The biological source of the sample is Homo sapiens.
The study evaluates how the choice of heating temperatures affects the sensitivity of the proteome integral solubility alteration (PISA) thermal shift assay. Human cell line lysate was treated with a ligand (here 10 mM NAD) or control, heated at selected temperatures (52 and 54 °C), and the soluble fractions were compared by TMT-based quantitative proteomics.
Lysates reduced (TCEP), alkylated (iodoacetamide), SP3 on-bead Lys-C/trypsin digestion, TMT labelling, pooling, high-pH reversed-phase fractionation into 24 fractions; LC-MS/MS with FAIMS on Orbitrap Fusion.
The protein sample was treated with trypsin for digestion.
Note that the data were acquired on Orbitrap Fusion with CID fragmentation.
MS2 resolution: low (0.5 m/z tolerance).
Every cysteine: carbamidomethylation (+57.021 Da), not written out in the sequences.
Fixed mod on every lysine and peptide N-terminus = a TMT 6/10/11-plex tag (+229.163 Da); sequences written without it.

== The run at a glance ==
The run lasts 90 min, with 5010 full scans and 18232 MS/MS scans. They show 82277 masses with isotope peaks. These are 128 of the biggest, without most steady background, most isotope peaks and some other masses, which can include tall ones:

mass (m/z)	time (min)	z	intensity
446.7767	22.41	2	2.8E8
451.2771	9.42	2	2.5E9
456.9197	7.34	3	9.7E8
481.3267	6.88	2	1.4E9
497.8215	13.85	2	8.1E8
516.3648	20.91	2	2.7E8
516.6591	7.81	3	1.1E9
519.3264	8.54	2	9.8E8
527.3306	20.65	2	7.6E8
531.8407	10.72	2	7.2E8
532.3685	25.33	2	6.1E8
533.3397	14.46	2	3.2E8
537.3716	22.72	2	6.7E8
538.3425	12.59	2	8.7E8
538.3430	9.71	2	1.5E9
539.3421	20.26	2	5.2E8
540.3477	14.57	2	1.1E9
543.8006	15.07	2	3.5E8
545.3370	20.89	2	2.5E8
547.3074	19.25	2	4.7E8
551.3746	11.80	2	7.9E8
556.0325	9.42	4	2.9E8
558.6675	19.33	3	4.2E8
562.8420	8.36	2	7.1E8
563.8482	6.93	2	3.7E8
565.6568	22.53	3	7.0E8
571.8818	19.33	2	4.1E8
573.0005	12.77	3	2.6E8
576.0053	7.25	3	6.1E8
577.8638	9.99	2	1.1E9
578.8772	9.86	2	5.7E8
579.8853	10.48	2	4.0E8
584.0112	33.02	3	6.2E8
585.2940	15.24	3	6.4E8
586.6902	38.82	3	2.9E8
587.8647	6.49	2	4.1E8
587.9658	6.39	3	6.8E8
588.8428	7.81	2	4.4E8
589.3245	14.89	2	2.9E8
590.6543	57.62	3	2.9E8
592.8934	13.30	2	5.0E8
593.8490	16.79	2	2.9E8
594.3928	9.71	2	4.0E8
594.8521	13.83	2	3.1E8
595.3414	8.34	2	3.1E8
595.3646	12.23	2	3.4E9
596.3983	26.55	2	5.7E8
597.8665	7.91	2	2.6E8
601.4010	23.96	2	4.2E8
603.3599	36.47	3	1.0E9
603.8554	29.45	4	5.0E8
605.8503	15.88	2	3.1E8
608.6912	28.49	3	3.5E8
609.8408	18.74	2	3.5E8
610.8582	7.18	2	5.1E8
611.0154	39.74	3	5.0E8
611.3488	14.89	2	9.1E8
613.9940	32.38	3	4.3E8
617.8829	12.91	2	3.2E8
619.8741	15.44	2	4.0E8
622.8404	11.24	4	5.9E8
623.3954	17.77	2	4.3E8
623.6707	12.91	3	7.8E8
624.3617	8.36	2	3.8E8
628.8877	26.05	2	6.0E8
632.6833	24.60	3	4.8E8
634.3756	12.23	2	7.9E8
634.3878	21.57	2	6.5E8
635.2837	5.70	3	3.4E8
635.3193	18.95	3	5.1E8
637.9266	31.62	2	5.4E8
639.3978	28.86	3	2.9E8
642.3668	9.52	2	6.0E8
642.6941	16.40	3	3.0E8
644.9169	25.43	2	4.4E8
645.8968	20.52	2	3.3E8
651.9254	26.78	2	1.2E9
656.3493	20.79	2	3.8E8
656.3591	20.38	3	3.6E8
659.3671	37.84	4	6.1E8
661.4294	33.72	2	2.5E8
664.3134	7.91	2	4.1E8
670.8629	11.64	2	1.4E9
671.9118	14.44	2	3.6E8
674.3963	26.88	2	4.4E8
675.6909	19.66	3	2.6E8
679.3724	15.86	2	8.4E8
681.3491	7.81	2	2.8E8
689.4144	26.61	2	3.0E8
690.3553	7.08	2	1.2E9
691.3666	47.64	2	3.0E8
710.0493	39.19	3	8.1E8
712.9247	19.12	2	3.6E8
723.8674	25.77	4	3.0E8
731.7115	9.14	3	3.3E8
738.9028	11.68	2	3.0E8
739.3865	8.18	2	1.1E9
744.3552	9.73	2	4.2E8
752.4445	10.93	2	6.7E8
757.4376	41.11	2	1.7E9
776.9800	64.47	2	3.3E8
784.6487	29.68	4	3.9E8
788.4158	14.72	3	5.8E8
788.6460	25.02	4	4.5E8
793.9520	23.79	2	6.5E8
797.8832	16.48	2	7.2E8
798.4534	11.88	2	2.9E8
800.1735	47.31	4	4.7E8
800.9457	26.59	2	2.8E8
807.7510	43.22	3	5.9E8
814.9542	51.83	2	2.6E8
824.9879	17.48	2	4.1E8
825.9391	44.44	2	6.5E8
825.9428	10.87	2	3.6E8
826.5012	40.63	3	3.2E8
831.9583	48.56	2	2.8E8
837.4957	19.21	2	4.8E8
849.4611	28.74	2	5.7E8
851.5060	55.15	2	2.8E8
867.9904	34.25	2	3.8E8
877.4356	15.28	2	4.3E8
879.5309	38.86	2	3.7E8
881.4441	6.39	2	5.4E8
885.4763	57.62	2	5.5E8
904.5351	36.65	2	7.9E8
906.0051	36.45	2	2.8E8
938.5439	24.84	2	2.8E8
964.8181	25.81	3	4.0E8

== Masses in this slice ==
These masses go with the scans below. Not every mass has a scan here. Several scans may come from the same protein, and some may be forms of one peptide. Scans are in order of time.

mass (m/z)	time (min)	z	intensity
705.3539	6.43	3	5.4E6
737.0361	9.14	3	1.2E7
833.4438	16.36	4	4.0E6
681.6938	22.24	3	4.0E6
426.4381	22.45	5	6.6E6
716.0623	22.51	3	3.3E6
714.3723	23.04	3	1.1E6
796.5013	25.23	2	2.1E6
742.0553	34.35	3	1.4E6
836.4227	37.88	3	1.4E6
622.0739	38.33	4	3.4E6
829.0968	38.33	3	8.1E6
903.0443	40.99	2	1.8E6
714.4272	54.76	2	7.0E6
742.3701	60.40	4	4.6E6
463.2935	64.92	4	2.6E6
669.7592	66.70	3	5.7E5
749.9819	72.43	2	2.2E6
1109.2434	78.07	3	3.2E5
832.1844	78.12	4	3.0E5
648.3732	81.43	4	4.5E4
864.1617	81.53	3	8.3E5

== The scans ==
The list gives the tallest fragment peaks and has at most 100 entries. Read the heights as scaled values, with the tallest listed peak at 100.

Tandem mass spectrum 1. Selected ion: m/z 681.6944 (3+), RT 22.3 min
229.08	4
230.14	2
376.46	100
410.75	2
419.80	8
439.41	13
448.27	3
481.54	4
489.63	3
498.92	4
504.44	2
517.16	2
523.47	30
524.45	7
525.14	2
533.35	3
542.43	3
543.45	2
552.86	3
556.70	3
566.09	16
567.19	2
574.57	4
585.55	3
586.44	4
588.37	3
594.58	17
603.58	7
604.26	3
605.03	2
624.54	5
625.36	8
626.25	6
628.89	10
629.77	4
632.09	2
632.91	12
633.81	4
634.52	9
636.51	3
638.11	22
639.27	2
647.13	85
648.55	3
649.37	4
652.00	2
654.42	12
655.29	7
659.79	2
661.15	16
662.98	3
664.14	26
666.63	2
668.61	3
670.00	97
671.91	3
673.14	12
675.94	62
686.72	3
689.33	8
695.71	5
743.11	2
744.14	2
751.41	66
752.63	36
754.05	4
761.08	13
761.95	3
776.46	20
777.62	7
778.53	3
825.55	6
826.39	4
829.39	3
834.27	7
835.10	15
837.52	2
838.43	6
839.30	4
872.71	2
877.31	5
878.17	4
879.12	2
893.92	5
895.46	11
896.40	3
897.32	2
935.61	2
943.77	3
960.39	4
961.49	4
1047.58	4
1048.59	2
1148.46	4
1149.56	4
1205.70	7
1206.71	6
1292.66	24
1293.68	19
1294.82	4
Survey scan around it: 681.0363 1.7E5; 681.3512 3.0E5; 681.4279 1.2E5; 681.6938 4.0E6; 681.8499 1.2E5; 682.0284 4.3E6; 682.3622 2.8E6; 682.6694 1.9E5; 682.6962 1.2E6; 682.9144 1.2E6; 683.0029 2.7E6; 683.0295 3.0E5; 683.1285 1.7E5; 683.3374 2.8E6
Peak annotations: 523.47 (y2+ +FK); 654.42 (y3+ +M); 751.41 (y4+ +P); 838.43 (y5+ +S); 419.80 (y5++); 895.46 (y6+ +G); 498.92 (y7++ +T); 542.43 (y8++ +S); 634.52 (y10++ +PS); 588.37 (b3+ +VQM); 689.33 (b4+ +T); 776.46 (b5+ +S); 960.39 (b7+ +PS); 1047.58 (b8+ +S); 1148.46 (b9+ +T); 1205.70 (b10+ +G); 1292.66 (b11+ +S); 647.13 (b11++); 761.08 (b13++ +PM); 566.09 (b9-H2O++); 594.58 (b10-H2O++); 638.11 (b11-H2O++); 376.46 (y1+ or y4++); 439.41 (b2-H2O+ or y6-H2O++); 675.94 (precursor-H2O+++); 655.29 (y3+ isotope); 777.62 (b5+ isotope); 839.30 (y5+ isotope); 896.40 (y6+ isotope); 1048.59 (b8+ isotope); 1206.71 (b10+ isotope); 1293.68 (b11+ isotope)
Ranking:
* VQMTSPSSTGSPMFK | 0.99
Protein: Nuclear pore complex protein Nup153 (NUP153, P49790)

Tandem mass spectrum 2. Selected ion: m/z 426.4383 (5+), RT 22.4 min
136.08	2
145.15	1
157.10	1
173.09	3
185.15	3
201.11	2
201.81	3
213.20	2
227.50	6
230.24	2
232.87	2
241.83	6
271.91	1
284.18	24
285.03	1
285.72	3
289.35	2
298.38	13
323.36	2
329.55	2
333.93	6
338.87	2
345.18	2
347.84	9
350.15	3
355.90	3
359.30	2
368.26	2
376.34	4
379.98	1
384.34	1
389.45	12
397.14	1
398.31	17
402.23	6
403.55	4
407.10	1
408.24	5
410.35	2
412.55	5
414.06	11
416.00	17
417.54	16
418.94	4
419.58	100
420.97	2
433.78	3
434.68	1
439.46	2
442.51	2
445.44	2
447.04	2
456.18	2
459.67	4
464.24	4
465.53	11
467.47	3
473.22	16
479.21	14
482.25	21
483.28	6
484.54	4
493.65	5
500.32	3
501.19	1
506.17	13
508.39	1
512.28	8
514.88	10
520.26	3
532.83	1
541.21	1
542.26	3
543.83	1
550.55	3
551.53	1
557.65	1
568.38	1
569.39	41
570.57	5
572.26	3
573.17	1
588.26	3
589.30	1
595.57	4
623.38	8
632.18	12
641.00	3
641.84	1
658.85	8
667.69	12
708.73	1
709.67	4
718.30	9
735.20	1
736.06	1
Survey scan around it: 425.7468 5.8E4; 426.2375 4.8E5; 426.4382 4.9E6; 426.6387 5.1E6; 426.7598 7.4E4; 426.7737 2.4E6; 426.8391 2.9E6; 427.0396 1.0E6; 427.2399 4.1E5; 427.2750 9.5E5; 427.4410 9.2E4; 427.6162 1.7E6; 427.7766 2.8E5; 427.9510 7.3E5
Peak annotations: 376.34 (y1+ +K); 588.26 (y3+ +ET[Dehydrated]); 667.69 (y9++); 479.21 (y10+++ +T); 345.18 (b1+ +D); 482.25 (b2+ +H); 298.38 (b3++ +L); 347.84 (b4++ +V); 398.31 (b5++ +T); 465.53 (b10+++); 632.18 (y8++ or b9-H2O++); 718.30 (y10++ or y4-NH3+); 483.28 (b2+ isotope); 589.30 (y3+ isotope)
Ranking:
* DHLVTAYNHLFET[Dehydrated]K | 0.80
* DHLVTAYNHLFE[Dehydrated]TK | 0.05
The fragments leave the site open.
Protein: Peptidyl-prolyl cis-trans isomerase FKBP3 (FKBP3, Q00688)

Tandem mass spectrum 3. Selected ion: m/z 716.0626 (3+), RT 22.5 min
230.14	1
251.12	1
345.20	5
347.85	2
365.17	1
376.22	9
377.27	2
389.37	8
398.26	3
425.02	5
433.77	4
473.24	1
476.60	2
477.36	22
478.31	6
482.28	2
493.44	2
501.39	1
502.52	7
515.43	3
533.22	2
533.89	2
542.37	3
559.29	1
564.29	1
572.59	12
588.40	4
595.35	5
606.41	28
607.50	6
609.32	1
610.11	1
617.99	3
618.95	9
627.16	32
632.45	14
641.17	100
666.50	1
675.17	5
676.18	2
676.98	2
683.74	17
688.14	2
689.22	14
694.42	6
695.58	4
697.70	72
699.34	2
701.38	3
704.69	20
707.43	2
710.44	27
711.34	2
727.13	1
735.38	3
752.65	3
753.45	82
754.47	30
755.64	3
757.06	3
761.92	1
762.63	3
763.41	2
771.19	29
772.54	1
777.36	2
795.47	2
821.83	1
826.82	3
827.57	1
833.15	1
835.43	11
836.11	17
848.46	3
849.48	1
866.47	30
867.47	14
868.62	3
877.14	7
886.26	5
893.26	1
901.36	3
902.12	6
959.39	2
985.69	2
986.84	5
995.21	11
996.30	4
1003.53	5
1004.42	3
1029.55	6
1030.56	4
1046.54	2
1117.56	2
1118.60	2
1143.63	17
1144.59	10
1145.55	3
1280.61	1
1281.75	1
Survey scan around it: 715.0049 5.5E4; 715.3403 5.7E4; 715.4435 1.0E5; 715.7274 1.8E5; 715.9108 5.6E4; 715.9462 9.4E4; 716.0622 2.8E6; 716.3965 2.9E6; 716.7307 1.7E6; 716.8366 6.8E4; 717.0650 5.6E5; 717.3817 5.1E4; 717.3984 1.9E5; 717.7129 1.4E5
Peak annotations: 376.22 (y1+ +K); 477.36 (y2+ +T); 606.41 (y3+ +E); 753.45 (y4+ +F); 1003.53 (y6+ +HL); 1117.56 (y7+ +N); 345.20 (b1+ +D); 482.28 (b2+ +H); 595.35 (b3+ +L); 694.42 (b4+ +V); 347.85 (b4++); 795.47 (b5+ +T); 398.26 (b5++); 1029.55 (b7+ +AY); 515.43 (b7++); 1143.63 (b8+ +N); 572.59 (b8++); 697.70 (b10++ +HL); 771.19 (b11++ +F); 835.43 (b12++ +E); 588.40 (y3-H2O+); 641.17 (y8++ or b9++); 866.47 (b6+ or y5+); 710.44 (precursor-H2O+++); 478.31 (y2+ isotope); 607.50 (y3+ isotope); 754.47 (y4+ isotope); 1004.42 (y6+ isotope); 1030.56 (b7+ isotope); 1118.60 (y7+ isotope); 1144.59 (b8+ isotope)
Ranking:
* DHLVTAYNHLFETK | 0.99
Protein: Peptidyl-prolyl cis-trans isomerase FKBP3 (FKBP3, Q00688)

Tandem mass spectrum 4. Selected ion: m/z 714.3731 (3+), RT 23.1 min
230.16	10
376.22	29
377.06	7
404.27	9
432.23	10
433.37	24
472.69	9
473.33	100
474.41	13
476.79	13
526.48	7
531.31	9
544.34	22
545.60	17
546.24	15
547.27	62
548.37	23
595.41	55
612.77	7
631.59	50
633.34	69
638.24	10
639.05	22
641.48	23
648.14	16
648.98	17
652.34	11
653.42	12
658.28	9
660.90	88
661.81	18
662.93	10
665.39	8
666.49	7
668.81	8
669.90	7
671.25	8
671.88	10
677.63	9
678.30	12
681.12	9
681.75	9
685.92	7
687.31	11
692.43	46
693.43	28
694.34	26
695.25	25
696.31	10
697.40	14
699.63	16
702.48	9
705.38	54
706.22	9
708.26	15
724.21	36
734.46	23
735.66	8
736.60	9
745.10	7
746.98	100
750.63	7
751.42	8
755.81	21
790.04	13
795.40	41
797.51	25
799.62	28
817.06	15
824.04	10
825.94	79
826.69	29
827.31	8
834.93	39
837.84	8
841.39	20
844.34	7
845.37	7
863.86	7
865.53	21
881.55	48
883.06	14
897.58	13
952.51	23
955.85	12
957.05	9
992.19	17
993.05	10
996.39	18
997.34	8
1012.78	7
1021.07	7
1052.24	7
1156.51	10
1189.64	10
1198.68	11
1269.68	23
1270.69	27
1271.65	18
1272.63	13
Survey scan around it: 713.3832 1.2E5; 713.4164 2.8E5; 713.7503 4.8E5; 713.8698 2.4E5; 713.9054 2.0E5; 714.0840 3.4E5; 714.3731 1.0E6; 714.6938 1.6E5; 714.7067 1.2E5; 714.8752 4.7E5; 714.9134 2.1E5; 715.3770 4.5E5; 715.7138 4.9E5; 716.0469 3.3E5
Peak annotations: 376.22 (y1+ +K); 433.37 (y2+ +G); 865.53 (y6+); 952.51 (y7+ +S); 476.79 (y7++); 526.48 (y8++ +V); 1189.64 (b8+); 595.41 (b8++); 639.05 (b9++ +S); 724.21 (b11++ +GL); 797.51 (b12++ +M[Oxidation]); 531.31 (y3-NH3+); 678.30 (y4-NH3+); 377.06 (y1+ isotope)
Ranking:
* ASEW[Dioxidation]VQQVSGLM[Oxidation]DGK | 0.35
Protein: Alanine--tRNA ligase, cytoplasmic (AARS1, P49588), if the peptide is right

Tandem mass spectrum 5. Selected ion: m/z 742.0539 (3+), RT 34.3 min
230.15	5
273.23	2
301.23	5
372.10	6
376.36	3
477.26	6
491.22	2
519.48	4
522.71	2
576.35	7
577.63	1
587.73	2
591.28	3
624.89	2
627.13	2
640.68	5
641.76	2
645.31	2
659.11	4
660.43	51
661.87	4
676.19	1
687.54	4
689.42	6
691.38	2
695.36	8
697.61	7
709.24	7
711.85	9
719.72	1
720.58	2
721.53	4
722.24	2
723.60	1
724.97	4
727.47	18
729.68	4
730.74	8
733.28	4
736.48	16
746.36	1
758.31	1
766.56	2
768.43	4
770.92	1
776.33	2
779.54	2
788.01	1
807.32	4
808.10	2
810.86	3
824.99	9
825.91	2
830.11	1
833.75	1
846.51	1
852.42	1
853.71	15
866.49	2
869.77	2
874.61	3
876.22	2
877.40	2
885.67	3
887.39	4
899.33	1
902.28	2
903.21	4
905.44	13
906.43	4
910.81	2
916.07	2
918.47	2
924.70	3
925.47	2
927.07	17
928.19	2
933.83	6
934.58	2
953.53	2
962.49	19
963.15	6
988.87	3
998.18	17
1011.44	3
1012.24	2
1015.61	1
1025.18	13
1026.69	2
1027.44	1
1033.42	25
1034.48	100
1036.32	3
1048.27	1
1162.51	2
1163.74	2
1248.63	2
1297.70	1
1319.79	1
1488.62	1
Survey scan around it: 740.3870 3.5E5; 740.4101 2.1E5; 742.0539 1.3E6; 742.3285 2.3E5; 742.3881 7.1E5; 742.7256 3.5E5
Peak annotations: -
Ranking: not identified

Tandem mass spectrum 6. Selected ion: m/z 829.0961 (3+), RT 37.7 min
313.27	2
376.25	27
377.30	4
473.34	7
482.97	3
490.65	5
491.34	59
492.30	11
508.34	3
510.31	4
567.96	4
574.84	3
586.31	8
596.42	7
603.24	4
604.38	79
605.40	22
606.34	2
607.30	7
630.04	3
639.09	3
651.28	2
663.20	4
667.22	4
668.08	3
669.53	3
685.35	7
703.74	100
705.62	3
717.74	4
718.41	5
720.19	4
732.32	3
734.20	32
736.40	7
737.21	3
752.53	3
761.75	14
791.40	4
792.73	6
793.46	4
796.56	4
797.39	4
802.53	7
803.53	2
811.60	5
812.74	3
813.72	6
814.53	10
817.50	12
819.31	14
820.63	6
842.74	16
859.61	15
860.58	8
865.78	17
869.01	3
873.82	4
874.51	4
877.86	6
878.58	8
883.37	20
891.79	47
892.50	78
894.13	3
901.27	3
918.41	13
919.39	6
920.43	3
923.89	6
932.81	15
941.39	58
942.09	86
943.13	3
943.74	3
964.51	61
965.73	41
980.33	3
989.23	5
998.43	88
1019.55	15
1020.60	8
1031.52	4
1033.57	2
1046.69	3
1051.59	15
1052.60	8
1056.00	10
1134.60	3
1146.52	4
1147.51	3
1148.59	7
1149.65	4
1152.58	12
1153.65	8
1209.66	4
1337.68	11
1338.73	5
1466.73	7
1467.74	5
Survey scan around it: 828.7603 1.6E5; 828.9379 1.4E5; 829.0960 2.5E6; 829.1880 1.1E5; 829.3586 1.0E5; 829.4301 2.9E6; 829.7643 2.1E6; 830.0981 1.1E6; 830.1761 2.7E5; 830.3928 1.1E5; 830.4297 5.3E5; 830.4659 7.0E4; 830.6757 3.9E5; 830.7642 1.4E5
Peak annotations: 376.25 (y1+ +K); 491.34 (y2+ +D); 604.38 (y3+ +L); 802.53 (y5+ +VV); 859.61 (y6+ +G); 1019.55 (y7+ +C); 1148.59 (y8+ +E); 761.75 (y12++); 508.34 (b2+ +MF); 607.30 (b3+ +V); 736.40 (b4+ +E); 964.51 (b6+ +EV); 1051.59 (b7+ +S); 1152.58 (b8+ +T); 1209.66 (b9+ +G); 1337.68 (b10+ +Q); 1466.73 (b11+ +E); 734.20 (b11++); 842.74 (b13++ +CG); 891.79 (b14++ +V); 941.39 (b15++ +V); 998.43 (b16++ +L); 1056.00 (b17++ +D); 473.34 (y2-H2O+); 1033.57 (b7-H2O+); 1134.60 (b8-H2O+); 377.30 (y1+ isotope); 492.30 (y2+ isotope); 737.21 (b4+ isotope); 803.53 (y5+ isotope); 860.58 (y6+ isotope); 1020.60 (y7+ isotope); 1052.60 (b7+ isotope); 1149.65 (y8+ isotope); 1153.65 (b8+ isotope); 1338.73 (b10+ isotope); 1467.74 (b11+ isotope)
Ranking:
* MFVEEVSTGQECGVVLDK | 0.99
Protein: Alanine--tRNA ligase, cytoplasmic (AARS1, P49588)

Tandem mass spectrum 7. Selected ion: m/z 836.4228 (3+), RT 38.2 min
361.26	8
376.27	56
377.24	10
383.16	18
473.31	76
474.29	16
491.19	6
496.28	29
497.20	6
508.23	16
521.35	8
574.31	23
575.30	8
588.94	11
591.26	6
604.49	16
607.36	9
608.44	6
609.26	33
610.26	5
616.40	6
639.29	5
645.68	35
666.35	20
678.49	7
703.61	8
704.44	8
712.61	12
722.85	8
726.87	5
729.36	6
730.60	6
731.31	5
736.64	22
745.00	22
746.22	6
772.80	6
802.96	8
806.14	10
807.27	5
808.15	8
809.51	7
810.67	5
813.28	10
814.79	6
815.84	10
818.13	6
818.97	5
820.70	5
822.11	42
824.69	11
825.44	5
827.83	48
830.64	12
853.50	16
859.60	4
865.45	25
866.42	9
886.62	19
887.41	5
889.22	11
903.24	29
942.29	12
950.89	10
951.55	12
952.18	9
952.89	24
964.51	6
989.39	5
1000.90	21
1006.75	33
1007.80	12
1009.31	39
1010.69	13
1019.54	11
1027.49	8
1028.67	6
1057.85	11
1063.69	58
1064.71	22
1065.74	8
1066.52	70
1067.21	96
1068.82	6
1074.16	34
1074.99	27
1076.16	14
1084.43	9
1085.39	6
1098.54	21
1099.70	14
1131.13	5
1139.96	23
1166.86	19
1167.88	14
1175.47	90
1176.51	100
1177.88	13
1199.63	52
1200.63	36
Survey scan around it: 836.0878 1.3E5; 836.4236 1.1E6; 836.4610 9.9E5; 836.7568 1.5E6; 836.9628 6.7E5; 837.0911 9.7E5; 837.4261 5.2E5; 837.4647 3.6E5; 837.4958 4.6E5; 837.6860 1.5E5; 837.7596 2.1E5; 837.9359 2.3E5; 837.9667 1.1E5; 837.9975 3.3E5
Peak annotations: -
Ranking: unknown

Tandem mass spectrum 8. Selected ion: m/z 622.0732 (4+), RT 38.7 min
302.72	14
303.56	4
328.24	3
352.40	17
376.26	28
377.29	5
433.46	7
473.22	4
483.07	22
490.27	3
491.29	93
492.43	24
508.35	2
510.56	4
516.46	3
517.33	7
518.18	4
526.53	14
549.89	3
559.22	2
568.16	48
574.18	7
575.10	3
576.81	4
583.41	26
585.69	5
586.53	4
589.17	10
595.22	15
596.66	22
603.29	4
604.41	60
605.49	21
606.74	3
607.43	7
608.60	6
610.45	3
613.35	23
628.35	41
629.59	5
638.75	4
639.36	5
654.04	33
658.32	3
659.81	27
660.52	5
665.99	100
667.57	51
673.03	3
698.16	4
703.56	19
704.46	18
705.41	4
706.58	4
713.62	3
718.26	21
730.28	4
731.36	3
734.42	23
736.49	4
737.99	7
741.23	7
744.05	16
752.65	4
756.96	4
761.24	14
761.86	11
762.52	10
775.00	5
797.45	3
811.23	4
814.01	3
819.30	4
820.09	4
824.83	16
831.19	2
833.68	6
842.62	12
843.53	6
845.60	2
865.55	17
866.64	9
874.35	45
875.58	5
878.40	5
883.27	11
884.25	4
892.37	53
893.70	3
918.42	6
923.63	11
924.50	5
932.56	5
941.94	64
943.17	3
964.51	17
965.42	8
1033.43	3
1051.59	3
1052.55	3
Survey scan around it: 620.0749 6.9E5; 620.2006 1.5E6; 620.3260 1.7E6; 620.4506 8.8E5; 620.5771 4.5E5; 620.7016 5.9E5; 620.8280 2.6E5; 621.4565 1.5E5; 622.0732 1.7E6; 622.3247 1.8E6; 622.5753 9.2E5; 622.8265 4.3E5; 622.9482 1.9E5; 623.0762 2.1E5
The same neutral mass as scan 6, in a different charge state. Shared peaks include that scan's b3+, b4+, b6+, b7+, y1+, y2+, y3+ and y12++.
Peak annotations: 376.26 (y1+ +K); 491.29 (y2+ +D); 604.41 (y3+ +L); 302.72 (y3++); 703.56 (y4+ +V); 352.40 (y4++); 667.57 (y10++); 761.86 (y12++ +ST); 508.35 (b2+ +MF); 607.43 (b3+ +V); 736.49 (b4+ +E); 865.55 (b5+ +E); 964.51 (b6+ +V); 1051.59 (b7+ +S); 892.37 (b14++); 941.94 (b15++ +V); 490.27 (b2-H2O+); 718.26 (y11++ or b4-H2O+); 842.62 (b13++ or y6-NH3+); 377.29 (y1+ isotope); 492.43 (y2+ isotope); 866.64 (b5+ isotope); 965.42 (b6+ isotope); 1052.55 (b7+ isotope)
Ranking:
* MFVEEVSTGQECGVVLDK | 0.99
Protein: Alanine--tRNA ligase, cytoplasmic (AARS1, P49588)

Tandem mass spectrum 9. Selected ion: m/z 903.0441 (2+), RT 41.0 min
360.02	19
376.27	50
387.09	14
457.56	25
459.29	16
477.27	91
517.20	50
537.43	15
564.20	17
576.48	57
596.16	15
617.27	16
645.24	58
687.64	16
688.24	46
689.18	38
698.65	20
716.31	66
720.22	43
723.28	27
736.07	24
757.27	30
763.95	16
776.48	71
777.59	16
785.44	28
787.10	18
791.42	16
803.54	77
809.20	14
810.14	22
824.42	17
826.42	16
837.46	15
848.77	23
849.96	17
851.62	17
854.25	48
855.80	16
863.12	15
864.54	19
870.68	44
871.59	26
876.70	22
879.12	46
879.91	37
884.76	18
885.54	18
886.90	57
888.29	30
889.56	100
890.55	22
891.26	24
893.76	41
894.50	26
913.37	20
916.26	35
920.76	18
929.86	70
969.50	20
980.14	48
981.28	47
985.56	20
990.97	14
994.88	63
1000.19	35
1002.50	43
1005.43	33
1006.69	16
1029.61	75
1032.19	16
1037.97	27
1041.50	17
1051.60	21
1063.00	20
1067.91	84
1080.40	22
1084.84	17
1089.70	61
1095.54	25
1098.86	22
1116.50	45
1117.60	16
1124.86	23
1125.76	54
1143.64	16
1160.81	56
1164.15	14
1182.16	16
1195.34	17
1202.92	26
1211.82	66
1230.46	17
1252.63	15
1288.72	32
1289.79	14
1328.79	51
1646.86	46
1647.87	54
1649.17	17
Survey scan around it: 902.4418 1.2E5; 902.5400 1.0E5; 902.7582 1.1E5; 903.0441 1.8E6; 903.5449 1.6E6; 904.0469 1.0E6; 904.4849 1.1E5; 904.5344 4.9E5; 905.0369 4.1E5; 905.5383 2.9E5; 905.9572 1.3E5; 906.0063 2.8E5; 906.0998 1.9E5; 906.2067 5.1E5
Peak annotations: 376.27 (y1+ +K); 477.27 (y2+ +T); 576.48 (y3+ +V); 776.48 (y5+ +SL); 889.56 (y6+ +L); 1002.50 (y7+ +I); 1089.70 (y8+ +S); 1160.81 (y9+ +A); 1288.72 (y10+ +Q); 517.20 (b3+ +SAE); 645.24 (b4+ +Q); 716.31 (b5+ +A); 803.54 (b6+ +S); 1029.61 (b8+ +IL); 1116.50 (b9+ +S); 1328.79 (b11+ +LV); 459.29 (y2-H2O+); 785.44 (b6-H2O+); 617.27 (a4+); 893.76 (precursor-H2O++); 777.59 (y5+ isotope); 890.55 (y6+ isotope); 1117.60 (b9+ isotope); 1289.79 (y10+ isotope)
Ranking:
* SAEQASILSLVTK | 0.99
Protein: Interleukin enhancer-binding factor 2 (ILF2, Q12905)

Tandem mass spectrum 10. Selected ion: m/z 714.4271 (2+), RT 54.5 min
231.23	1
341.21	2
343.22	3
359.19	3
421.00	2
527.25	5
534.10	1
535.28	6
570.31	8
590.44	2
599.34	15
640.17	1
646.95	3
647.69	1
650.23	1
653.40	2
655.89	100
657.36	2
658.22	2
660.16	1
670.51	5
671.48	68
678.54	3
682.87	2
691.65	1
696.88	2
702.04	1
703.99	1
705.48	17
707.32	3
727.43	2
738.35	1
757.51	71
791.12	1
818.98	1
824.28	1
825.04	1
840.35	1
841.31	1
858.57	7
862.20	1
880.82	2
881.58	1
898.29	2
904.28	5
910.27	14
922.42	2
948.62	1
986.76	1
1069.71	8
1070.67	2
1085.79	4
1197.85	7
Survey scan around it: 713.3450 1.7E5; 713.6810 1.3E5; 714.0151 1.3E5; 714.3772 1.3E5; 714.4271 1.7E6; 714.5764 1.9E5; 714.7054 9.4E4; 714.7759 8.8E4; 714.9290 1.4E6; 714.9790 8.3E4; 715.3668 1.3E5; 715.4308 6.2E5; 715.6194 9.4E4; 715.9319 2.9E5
Peak annotations: 359.19 (y3+ +QLV); 757.51 (y7+); 858.57 (y8+ +T); 1085.79 (y10+ +QV); 343.22 (b1+ +I); 570.31 (b3+ +QV); 671.48 (b4+ +T); 1069.71 (b8+); 1197.85 (b9+ +Q); 705.48 (precursor-H2O++); 1070.67 (b8+ isotope)
Ranking:
* IQVTPPGFQLV | 0.99
Protein: X-ray repair cross-complementing protein 6 (XRCC6, P12956)

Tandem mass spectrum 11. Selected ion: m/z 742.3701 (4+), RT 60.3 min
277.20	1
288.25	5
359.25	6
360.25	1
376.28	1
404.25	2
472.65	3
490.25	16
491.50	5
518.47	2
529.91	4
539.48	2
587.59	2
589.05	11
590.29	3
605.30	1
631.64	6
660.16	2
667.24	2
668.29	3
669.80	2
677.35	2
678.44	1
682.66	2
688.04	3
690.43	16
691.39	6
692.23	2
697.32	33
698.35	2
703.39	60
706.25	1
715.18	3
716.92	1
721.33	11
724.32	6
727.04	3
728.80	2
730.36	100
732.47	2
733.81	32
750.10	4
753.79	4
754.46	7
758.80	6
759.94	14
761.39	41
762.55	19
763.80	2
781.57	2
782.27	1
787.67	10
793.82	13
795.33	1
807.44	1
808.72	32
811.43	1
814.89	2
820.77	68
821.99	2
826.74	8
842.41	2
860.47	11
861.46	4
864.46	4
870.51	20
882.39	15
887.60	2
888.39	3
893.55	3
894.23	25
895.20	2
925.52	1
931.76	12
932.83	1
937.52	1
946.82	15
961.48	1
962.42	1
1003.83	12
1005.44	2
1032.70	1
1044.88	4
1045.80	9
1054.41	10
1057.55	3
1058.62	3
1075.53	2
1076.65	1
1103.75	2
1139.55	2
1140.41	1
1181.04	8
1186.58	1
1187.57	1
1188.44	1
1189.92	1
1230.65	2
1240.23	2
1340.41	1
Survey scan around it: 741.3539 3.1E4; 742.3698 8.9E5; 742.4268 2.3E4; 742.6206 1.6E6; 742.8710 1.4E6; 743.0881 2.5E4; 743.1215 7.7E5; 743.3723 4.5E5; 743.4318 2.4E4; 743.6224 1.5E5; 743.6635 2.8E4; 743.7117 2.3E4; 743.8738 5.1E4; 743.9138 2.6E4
Peak annotations: 288.25 (y2+ +LR); 359.25 (y3+ +A); 490.25 (y4+ +M); 690.43 (y6+ +TV); 761.39 (y7+ +A); 860.47 (y8+ +V); 820.77 (y22+++); 758.80 (b11++); 808.72 (b12++ +V); 882.39 (b13++ +F); 946.82 (b14++ +E); 1003.83 (b15++ +N); 1054.41 (b16++ +T); 1057.55 (y10-H2O+); 870.51 (y16-H2O++); 1181.04 (b19-NH3++ or b19-H2O++); 360.25 (y3+ isotope); 691.39 (y6+ isotope); 762.55 (y7+ isotope); 861.46 (y8+ isotope)
Ranking:
* YNYHLDSSGSYVFENTVATVMALR | 0.99
Protein: Alanine--tRNA ligase, cytoplasmic (AARS1, P49588)

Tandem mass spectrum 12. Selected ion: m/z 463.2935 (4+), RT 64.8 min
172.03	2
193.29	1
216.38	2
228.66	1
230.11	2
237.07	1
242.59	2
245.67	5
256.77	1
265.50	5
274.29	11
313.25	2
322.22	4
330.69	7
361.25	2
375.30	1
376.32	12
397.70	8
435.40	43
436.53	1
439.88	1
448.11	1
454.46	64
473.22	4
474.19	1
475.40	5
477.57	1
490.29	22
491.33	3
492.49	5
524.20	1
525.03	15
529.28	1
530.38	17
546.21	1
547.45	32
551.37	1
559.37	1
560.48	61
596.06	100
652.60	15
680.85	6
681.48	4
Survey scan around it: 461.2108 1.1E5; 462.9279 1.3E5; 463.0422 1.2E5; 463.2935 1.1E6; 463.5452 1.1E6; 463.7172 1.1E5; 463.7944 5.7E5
Peak annotations: 376.32 (y1+ +K); 490.29 (y2+ +N); 245.67 (y2++); 547.45 (y3+ +G); 274.29 (y3++); 330.69 (y4++ +L); 475.40 (b7++); 525.03 (b8++ +V); 560.48 (b9++ +A); 596.06 (b10++ +A); 652.60 (b11++ +L); 530.38 (y3-NH3+); 491.33 (y2+ isotope)
Ranking:
* ILPT[Dehydrated]LEAVAALGNK | 0.35
Protein: Interleukin enhancer-binding factor 2 (ILF2, Q12905), if the peptide is right

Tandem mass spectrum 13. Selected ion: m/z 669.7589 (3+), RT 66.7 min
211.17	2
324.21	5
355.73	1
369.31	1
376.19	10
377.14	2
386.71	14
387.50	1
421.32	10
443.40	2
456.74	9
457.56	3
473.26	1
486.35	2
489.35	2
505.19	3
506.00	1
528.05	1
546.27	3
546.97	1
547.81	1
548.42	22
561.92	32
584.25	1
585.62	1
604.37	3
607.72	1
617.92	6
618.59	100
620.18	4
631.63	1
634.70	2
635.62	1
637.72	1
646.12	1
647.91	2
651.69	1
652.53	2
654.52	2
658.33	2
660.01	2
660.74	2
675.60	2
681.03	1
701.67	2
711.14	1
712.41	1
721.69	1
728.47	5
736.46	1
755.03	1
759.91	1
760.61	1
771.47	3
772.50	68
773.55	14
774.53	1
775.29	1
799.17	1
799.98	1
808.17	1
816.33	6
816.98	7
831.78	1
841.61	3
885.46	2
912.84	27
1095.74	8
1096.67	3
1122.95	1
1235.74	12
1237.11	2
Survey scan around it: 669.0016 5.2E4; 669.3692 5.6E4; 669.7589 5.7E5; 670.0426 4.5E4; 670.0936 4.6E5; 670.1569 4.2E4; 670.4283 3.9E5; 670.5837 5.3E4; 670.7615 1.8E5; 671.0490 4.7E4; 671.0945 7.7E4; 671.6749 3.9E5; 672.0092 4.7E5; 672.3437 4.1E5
Peak annotations: 376.19 (y1+ +K); 489.35 (y2+ +I); 546.27 (y3+ +G); 772.50 (y5+ +PE); 386.71 (y5++); 885.46 (y6+ +L); 443.40 (y6++); 1095.74 (y8+ +PL); 548.42 (y8++); 728.47 (b6+); 841.61 (b7+ +L); 421.32 (b7++); 912.84 (b8+ +A); 456.74 (b8++); 505.19 (b9++ +P); 561.92 (b10++ +L); 1235.74 (b11+ +L); 618.59 (b11++); 377.14 (y1+ isotope); 773.55 (y5+ isotope); 1096.67 (y8+ isotope)
Ranking:
* GVAASLLAPLLPEGIK | 0.99
Protein: Formin-binding protein 4 (FNBP4, Q8N3X1)

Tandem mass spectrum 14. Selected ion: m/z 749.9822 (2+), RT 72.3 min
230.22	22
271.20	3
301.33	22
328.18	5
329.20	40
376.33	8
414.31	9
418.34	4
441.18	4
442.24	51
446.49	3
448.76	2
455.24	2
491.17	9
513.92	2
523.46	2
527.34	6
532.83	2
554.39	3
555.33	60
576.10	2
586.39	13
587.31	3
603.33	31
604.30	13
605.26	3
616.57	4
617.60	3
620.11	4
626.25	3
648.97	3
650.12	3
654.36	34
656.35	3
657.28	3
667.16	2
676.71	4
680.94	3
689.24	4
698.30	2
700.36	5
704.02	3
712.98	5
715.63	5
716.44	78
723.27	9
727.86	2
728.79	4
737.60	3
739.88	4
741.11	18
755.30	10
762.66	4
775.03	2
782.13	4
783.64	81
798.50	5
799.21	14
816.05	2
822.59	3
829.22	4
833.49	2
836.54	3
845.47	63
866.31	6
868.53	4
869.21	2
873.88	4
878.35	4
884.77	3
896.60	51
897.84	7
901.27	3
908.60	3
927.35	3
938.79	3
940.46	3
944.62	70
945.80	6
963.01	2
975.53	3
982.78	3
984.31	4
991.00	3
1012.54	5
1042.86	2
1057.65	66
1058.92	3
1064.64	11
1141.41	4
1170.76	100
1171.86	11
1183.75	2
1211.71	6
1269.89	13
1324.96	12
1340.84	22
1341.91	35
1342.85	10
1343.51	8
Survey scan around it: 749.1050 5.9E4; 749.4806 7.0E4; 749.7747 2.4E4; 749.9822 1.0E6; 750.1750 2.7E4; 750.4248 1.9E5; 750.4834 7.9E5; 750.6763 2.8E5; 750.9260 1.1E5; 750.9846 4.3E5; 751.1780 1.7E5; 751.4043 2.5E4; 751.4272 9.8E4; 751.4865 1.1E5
Peak annotations: 603.33 (y5+); 716.44 (y6+ +L); 845.47 (y7+ +E); 944.62 (y8+ +V); 1057.65 (y9+ +L); 1170.76 (y10+ +L); 329.20 (b1+ +V); 442.24 (b2+ +L); 555.33 (b3+ +L); 654.36 (b4+ +V); 783.64 (b5+ +E); 896.60 (b6+ +L); 1064.64 (b8+ +PA); 1211.71 (b9+ +F); 1324.96 (b10+ +L); 271.20 (y2-NH3+); 975.53 (b7-H2O+); 301.33 (a1+); 414.31 (a2+); 527.34 (a3+); 1183.75 (a9+); 741.11 (precursor-H2O++); 604.30 (y5+ isotope); 945.80 (y8+ isotope); 1171.86 (y10+ isotope)
Ranking:
* VLLVELPAFLR | 0.99
Protein: Tumor necrosis factor alpha-induced protein 2 (TNFAIP2, Q03169)

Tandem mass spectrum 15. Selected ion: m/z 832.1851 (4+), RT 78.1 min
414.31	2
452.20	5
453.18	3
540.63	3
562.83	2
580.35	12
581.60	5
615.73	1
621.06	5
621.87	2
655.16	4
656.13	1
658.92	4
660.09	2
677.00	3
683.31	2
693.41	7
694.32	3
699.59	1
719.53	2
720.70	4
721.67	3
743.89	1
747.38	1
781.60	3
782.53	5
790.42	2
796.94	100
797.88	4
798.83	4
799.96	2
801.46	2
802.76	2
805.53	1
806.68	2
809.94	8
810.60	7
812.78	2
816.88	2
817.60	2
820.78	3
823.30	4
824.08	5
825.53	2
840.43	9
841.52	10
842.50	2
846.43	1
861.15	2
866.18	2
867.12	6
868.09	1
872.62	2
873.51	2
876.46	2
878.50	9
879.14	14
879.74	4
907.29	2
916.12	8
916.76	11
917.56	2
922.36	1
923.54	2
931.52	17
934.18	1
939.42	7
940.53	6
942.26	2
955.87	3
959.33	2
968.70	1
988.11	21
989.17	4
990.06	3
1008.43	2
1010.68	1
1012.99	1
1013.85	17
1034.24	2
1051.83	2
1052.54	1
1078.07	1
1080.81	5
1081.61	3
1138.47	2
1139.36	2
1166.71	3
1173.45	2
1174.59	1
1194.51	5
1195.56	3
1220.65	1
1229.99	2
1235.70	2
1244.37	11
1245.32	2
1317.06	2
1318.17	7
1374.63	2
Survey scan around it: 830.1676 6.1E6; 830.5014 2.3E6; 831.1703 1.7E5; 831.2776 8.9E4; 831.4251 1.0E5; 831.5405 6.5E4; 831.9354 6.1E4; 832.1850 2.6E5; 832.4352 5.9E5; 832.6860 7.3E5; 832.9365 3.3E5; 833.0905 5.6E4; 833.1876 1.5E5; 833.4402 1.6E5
Peak annotations: 452.20 (y3+ +YNR); 580.35 (y4+ +Q); 693.41 (y5+ +I); 840.43 (y6+ +F); 939.42 (y7+ +V); 1166.71 (y9+ +NL); 809.94 (b13++); 694.32 (y5+ isotope)
Ranking:
* DAAHLVNQDDPNVLEIWNLVFIQYNR | 0.90
Protein: Alanine--tRNA ligase, cytoplasmic (AARS1, P49588)

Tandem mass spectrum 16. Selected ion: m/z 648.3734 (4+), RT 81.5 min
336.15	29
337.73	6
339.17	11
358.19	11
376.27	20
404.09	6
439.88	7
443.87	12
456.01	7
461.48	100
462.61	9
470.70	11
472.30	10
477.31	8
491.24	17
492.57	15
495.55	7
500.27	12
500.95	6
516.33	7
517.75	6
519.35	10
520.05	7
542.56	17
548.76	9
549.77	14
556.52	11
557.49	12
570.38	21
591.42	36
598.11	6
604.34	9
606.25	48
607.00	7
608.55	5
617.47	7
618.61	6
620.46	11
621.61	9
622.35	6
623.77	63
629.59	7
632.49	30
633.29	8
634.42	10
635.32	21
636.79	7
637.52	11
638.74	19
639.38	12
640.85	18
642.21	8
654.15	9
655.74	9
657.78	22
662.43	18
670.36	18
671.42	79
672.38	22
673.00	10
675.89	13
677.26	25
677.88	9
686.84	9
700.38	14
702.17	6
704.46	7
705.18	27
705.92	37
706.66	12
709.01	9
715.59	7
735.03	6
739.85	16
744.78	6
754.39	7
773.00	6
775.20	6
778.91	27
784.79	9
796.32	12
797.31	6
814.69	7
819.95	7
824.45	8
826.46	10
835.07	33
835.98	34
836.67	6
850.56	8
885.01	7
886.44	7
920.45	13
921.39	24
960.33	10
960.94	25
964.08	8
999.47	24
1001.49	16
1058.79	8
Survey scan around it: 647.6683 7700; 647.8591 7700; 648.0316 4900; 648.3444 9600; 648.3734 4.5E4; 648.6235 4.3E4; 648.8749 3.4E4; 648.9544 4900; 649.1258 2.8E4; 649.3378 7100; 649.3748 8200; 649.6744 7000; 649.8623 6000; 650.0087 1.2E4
Peak annotations: 376.27 (y1+ +K); 491.24 (y2+ +D); 606.25 (y3+ +D); 677.26 (y4+ +A); 824.45 (y5+ +F); 921.39 (y6+ +P); 461.48 (y6++); 517.75 (y7++ +L); 591.42 (y8++ +F); 640.85 (y9++ +V); 835.07 (y12++ +FQL); 960.94 (y15++ +PPG); 570.38 (b3+ +IQV); 671.42 (b4+ +T); 778.91 (b12++); 835.98 (b13++ +L); 358.19 (y1-H2O+); 672.38 (b4+ isotope)
Ranking:
* IQVTPPGFQLVFLPFADDK | 0.99
Protein: X-ray repair cross-complementing protein 6 (XRCC6, P12956)

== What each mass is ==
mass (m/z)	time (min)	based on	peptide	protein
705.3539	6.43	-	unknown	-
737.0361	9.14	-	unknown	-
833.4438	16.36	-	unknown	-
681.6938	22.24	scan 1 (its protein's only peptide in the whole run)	VQMTSPSSTGSPMFK	NUP153 (rests on one peptide)
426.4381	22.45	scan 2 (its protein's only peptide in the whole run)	DHLVTAYNHLFET[Dehydrated]K (site uncertain)	FKBP3 (rests on one peptide)
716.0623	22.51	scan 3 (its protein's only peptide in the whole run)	DHLVTAYNHLFETK	FKBP3 (rests on one peptide)
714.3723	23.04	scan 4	ASEW[Dioxidation]VQQVSGLM[Oxidation]DGK (only a guess)	AARS1, if the peptide is right
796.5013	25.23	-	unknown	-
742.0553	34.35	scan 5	unknown	-
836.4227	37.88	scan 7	unknown	-
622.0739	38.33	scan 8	MFVEEVSTGQECGVVLDK	AARS1
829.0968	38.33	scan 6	MFVEEVSTGQECGVVLDK	AARS1
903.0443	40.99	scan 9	SAEQASILSLVTK	ILF2
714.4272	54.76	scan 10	IQVTPPGFQLV	XRCC6
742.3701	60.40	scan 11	YNYHLDSSGSYVFENTVATVMALR	AARS1
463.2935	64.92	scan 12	ILPT[Dehydrated]LEAVAALGNK (only a guess)	ILF2, if the peptide is right
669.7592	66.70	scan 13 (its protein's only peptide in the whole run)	GVAASLLAPLLPEGIK	FNBP4 (rests on one peptide)
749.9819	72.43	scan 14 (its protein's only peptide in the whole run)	VLLVELPAFLR	TNFAIP2 (rests on one peptide)
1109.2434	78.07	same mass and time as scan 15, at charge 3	DAAHLVNQDDPNVLEIWNLVFIQYNR	AARS1
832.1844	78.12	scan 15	DAAHLVNQDDPNVLEIWNLVFIQYNR	AARS1
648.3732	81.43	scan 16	IQVTPPGFQLVFLPFADDK	XRCC6
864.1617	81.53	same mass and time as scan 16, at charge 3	IQVTPPGFQLVFLPFADDK	XRCC6

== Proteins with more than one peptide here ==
- Scans 6, 8, 11 and 15: 3 peptides of Alanine--tRNA ligase, cytoplasmic (AARS1, P49588). These scans cover residues 199-224, 487-510 and 514-531 of its 968 residues. Scan 4 may belong here too.
- Scans 10 and 16: 2 peptides of X-ray repair cross-complementing protein 6 (XRCC6, P12956). These scans cover residues 425-443 of its 609 residues.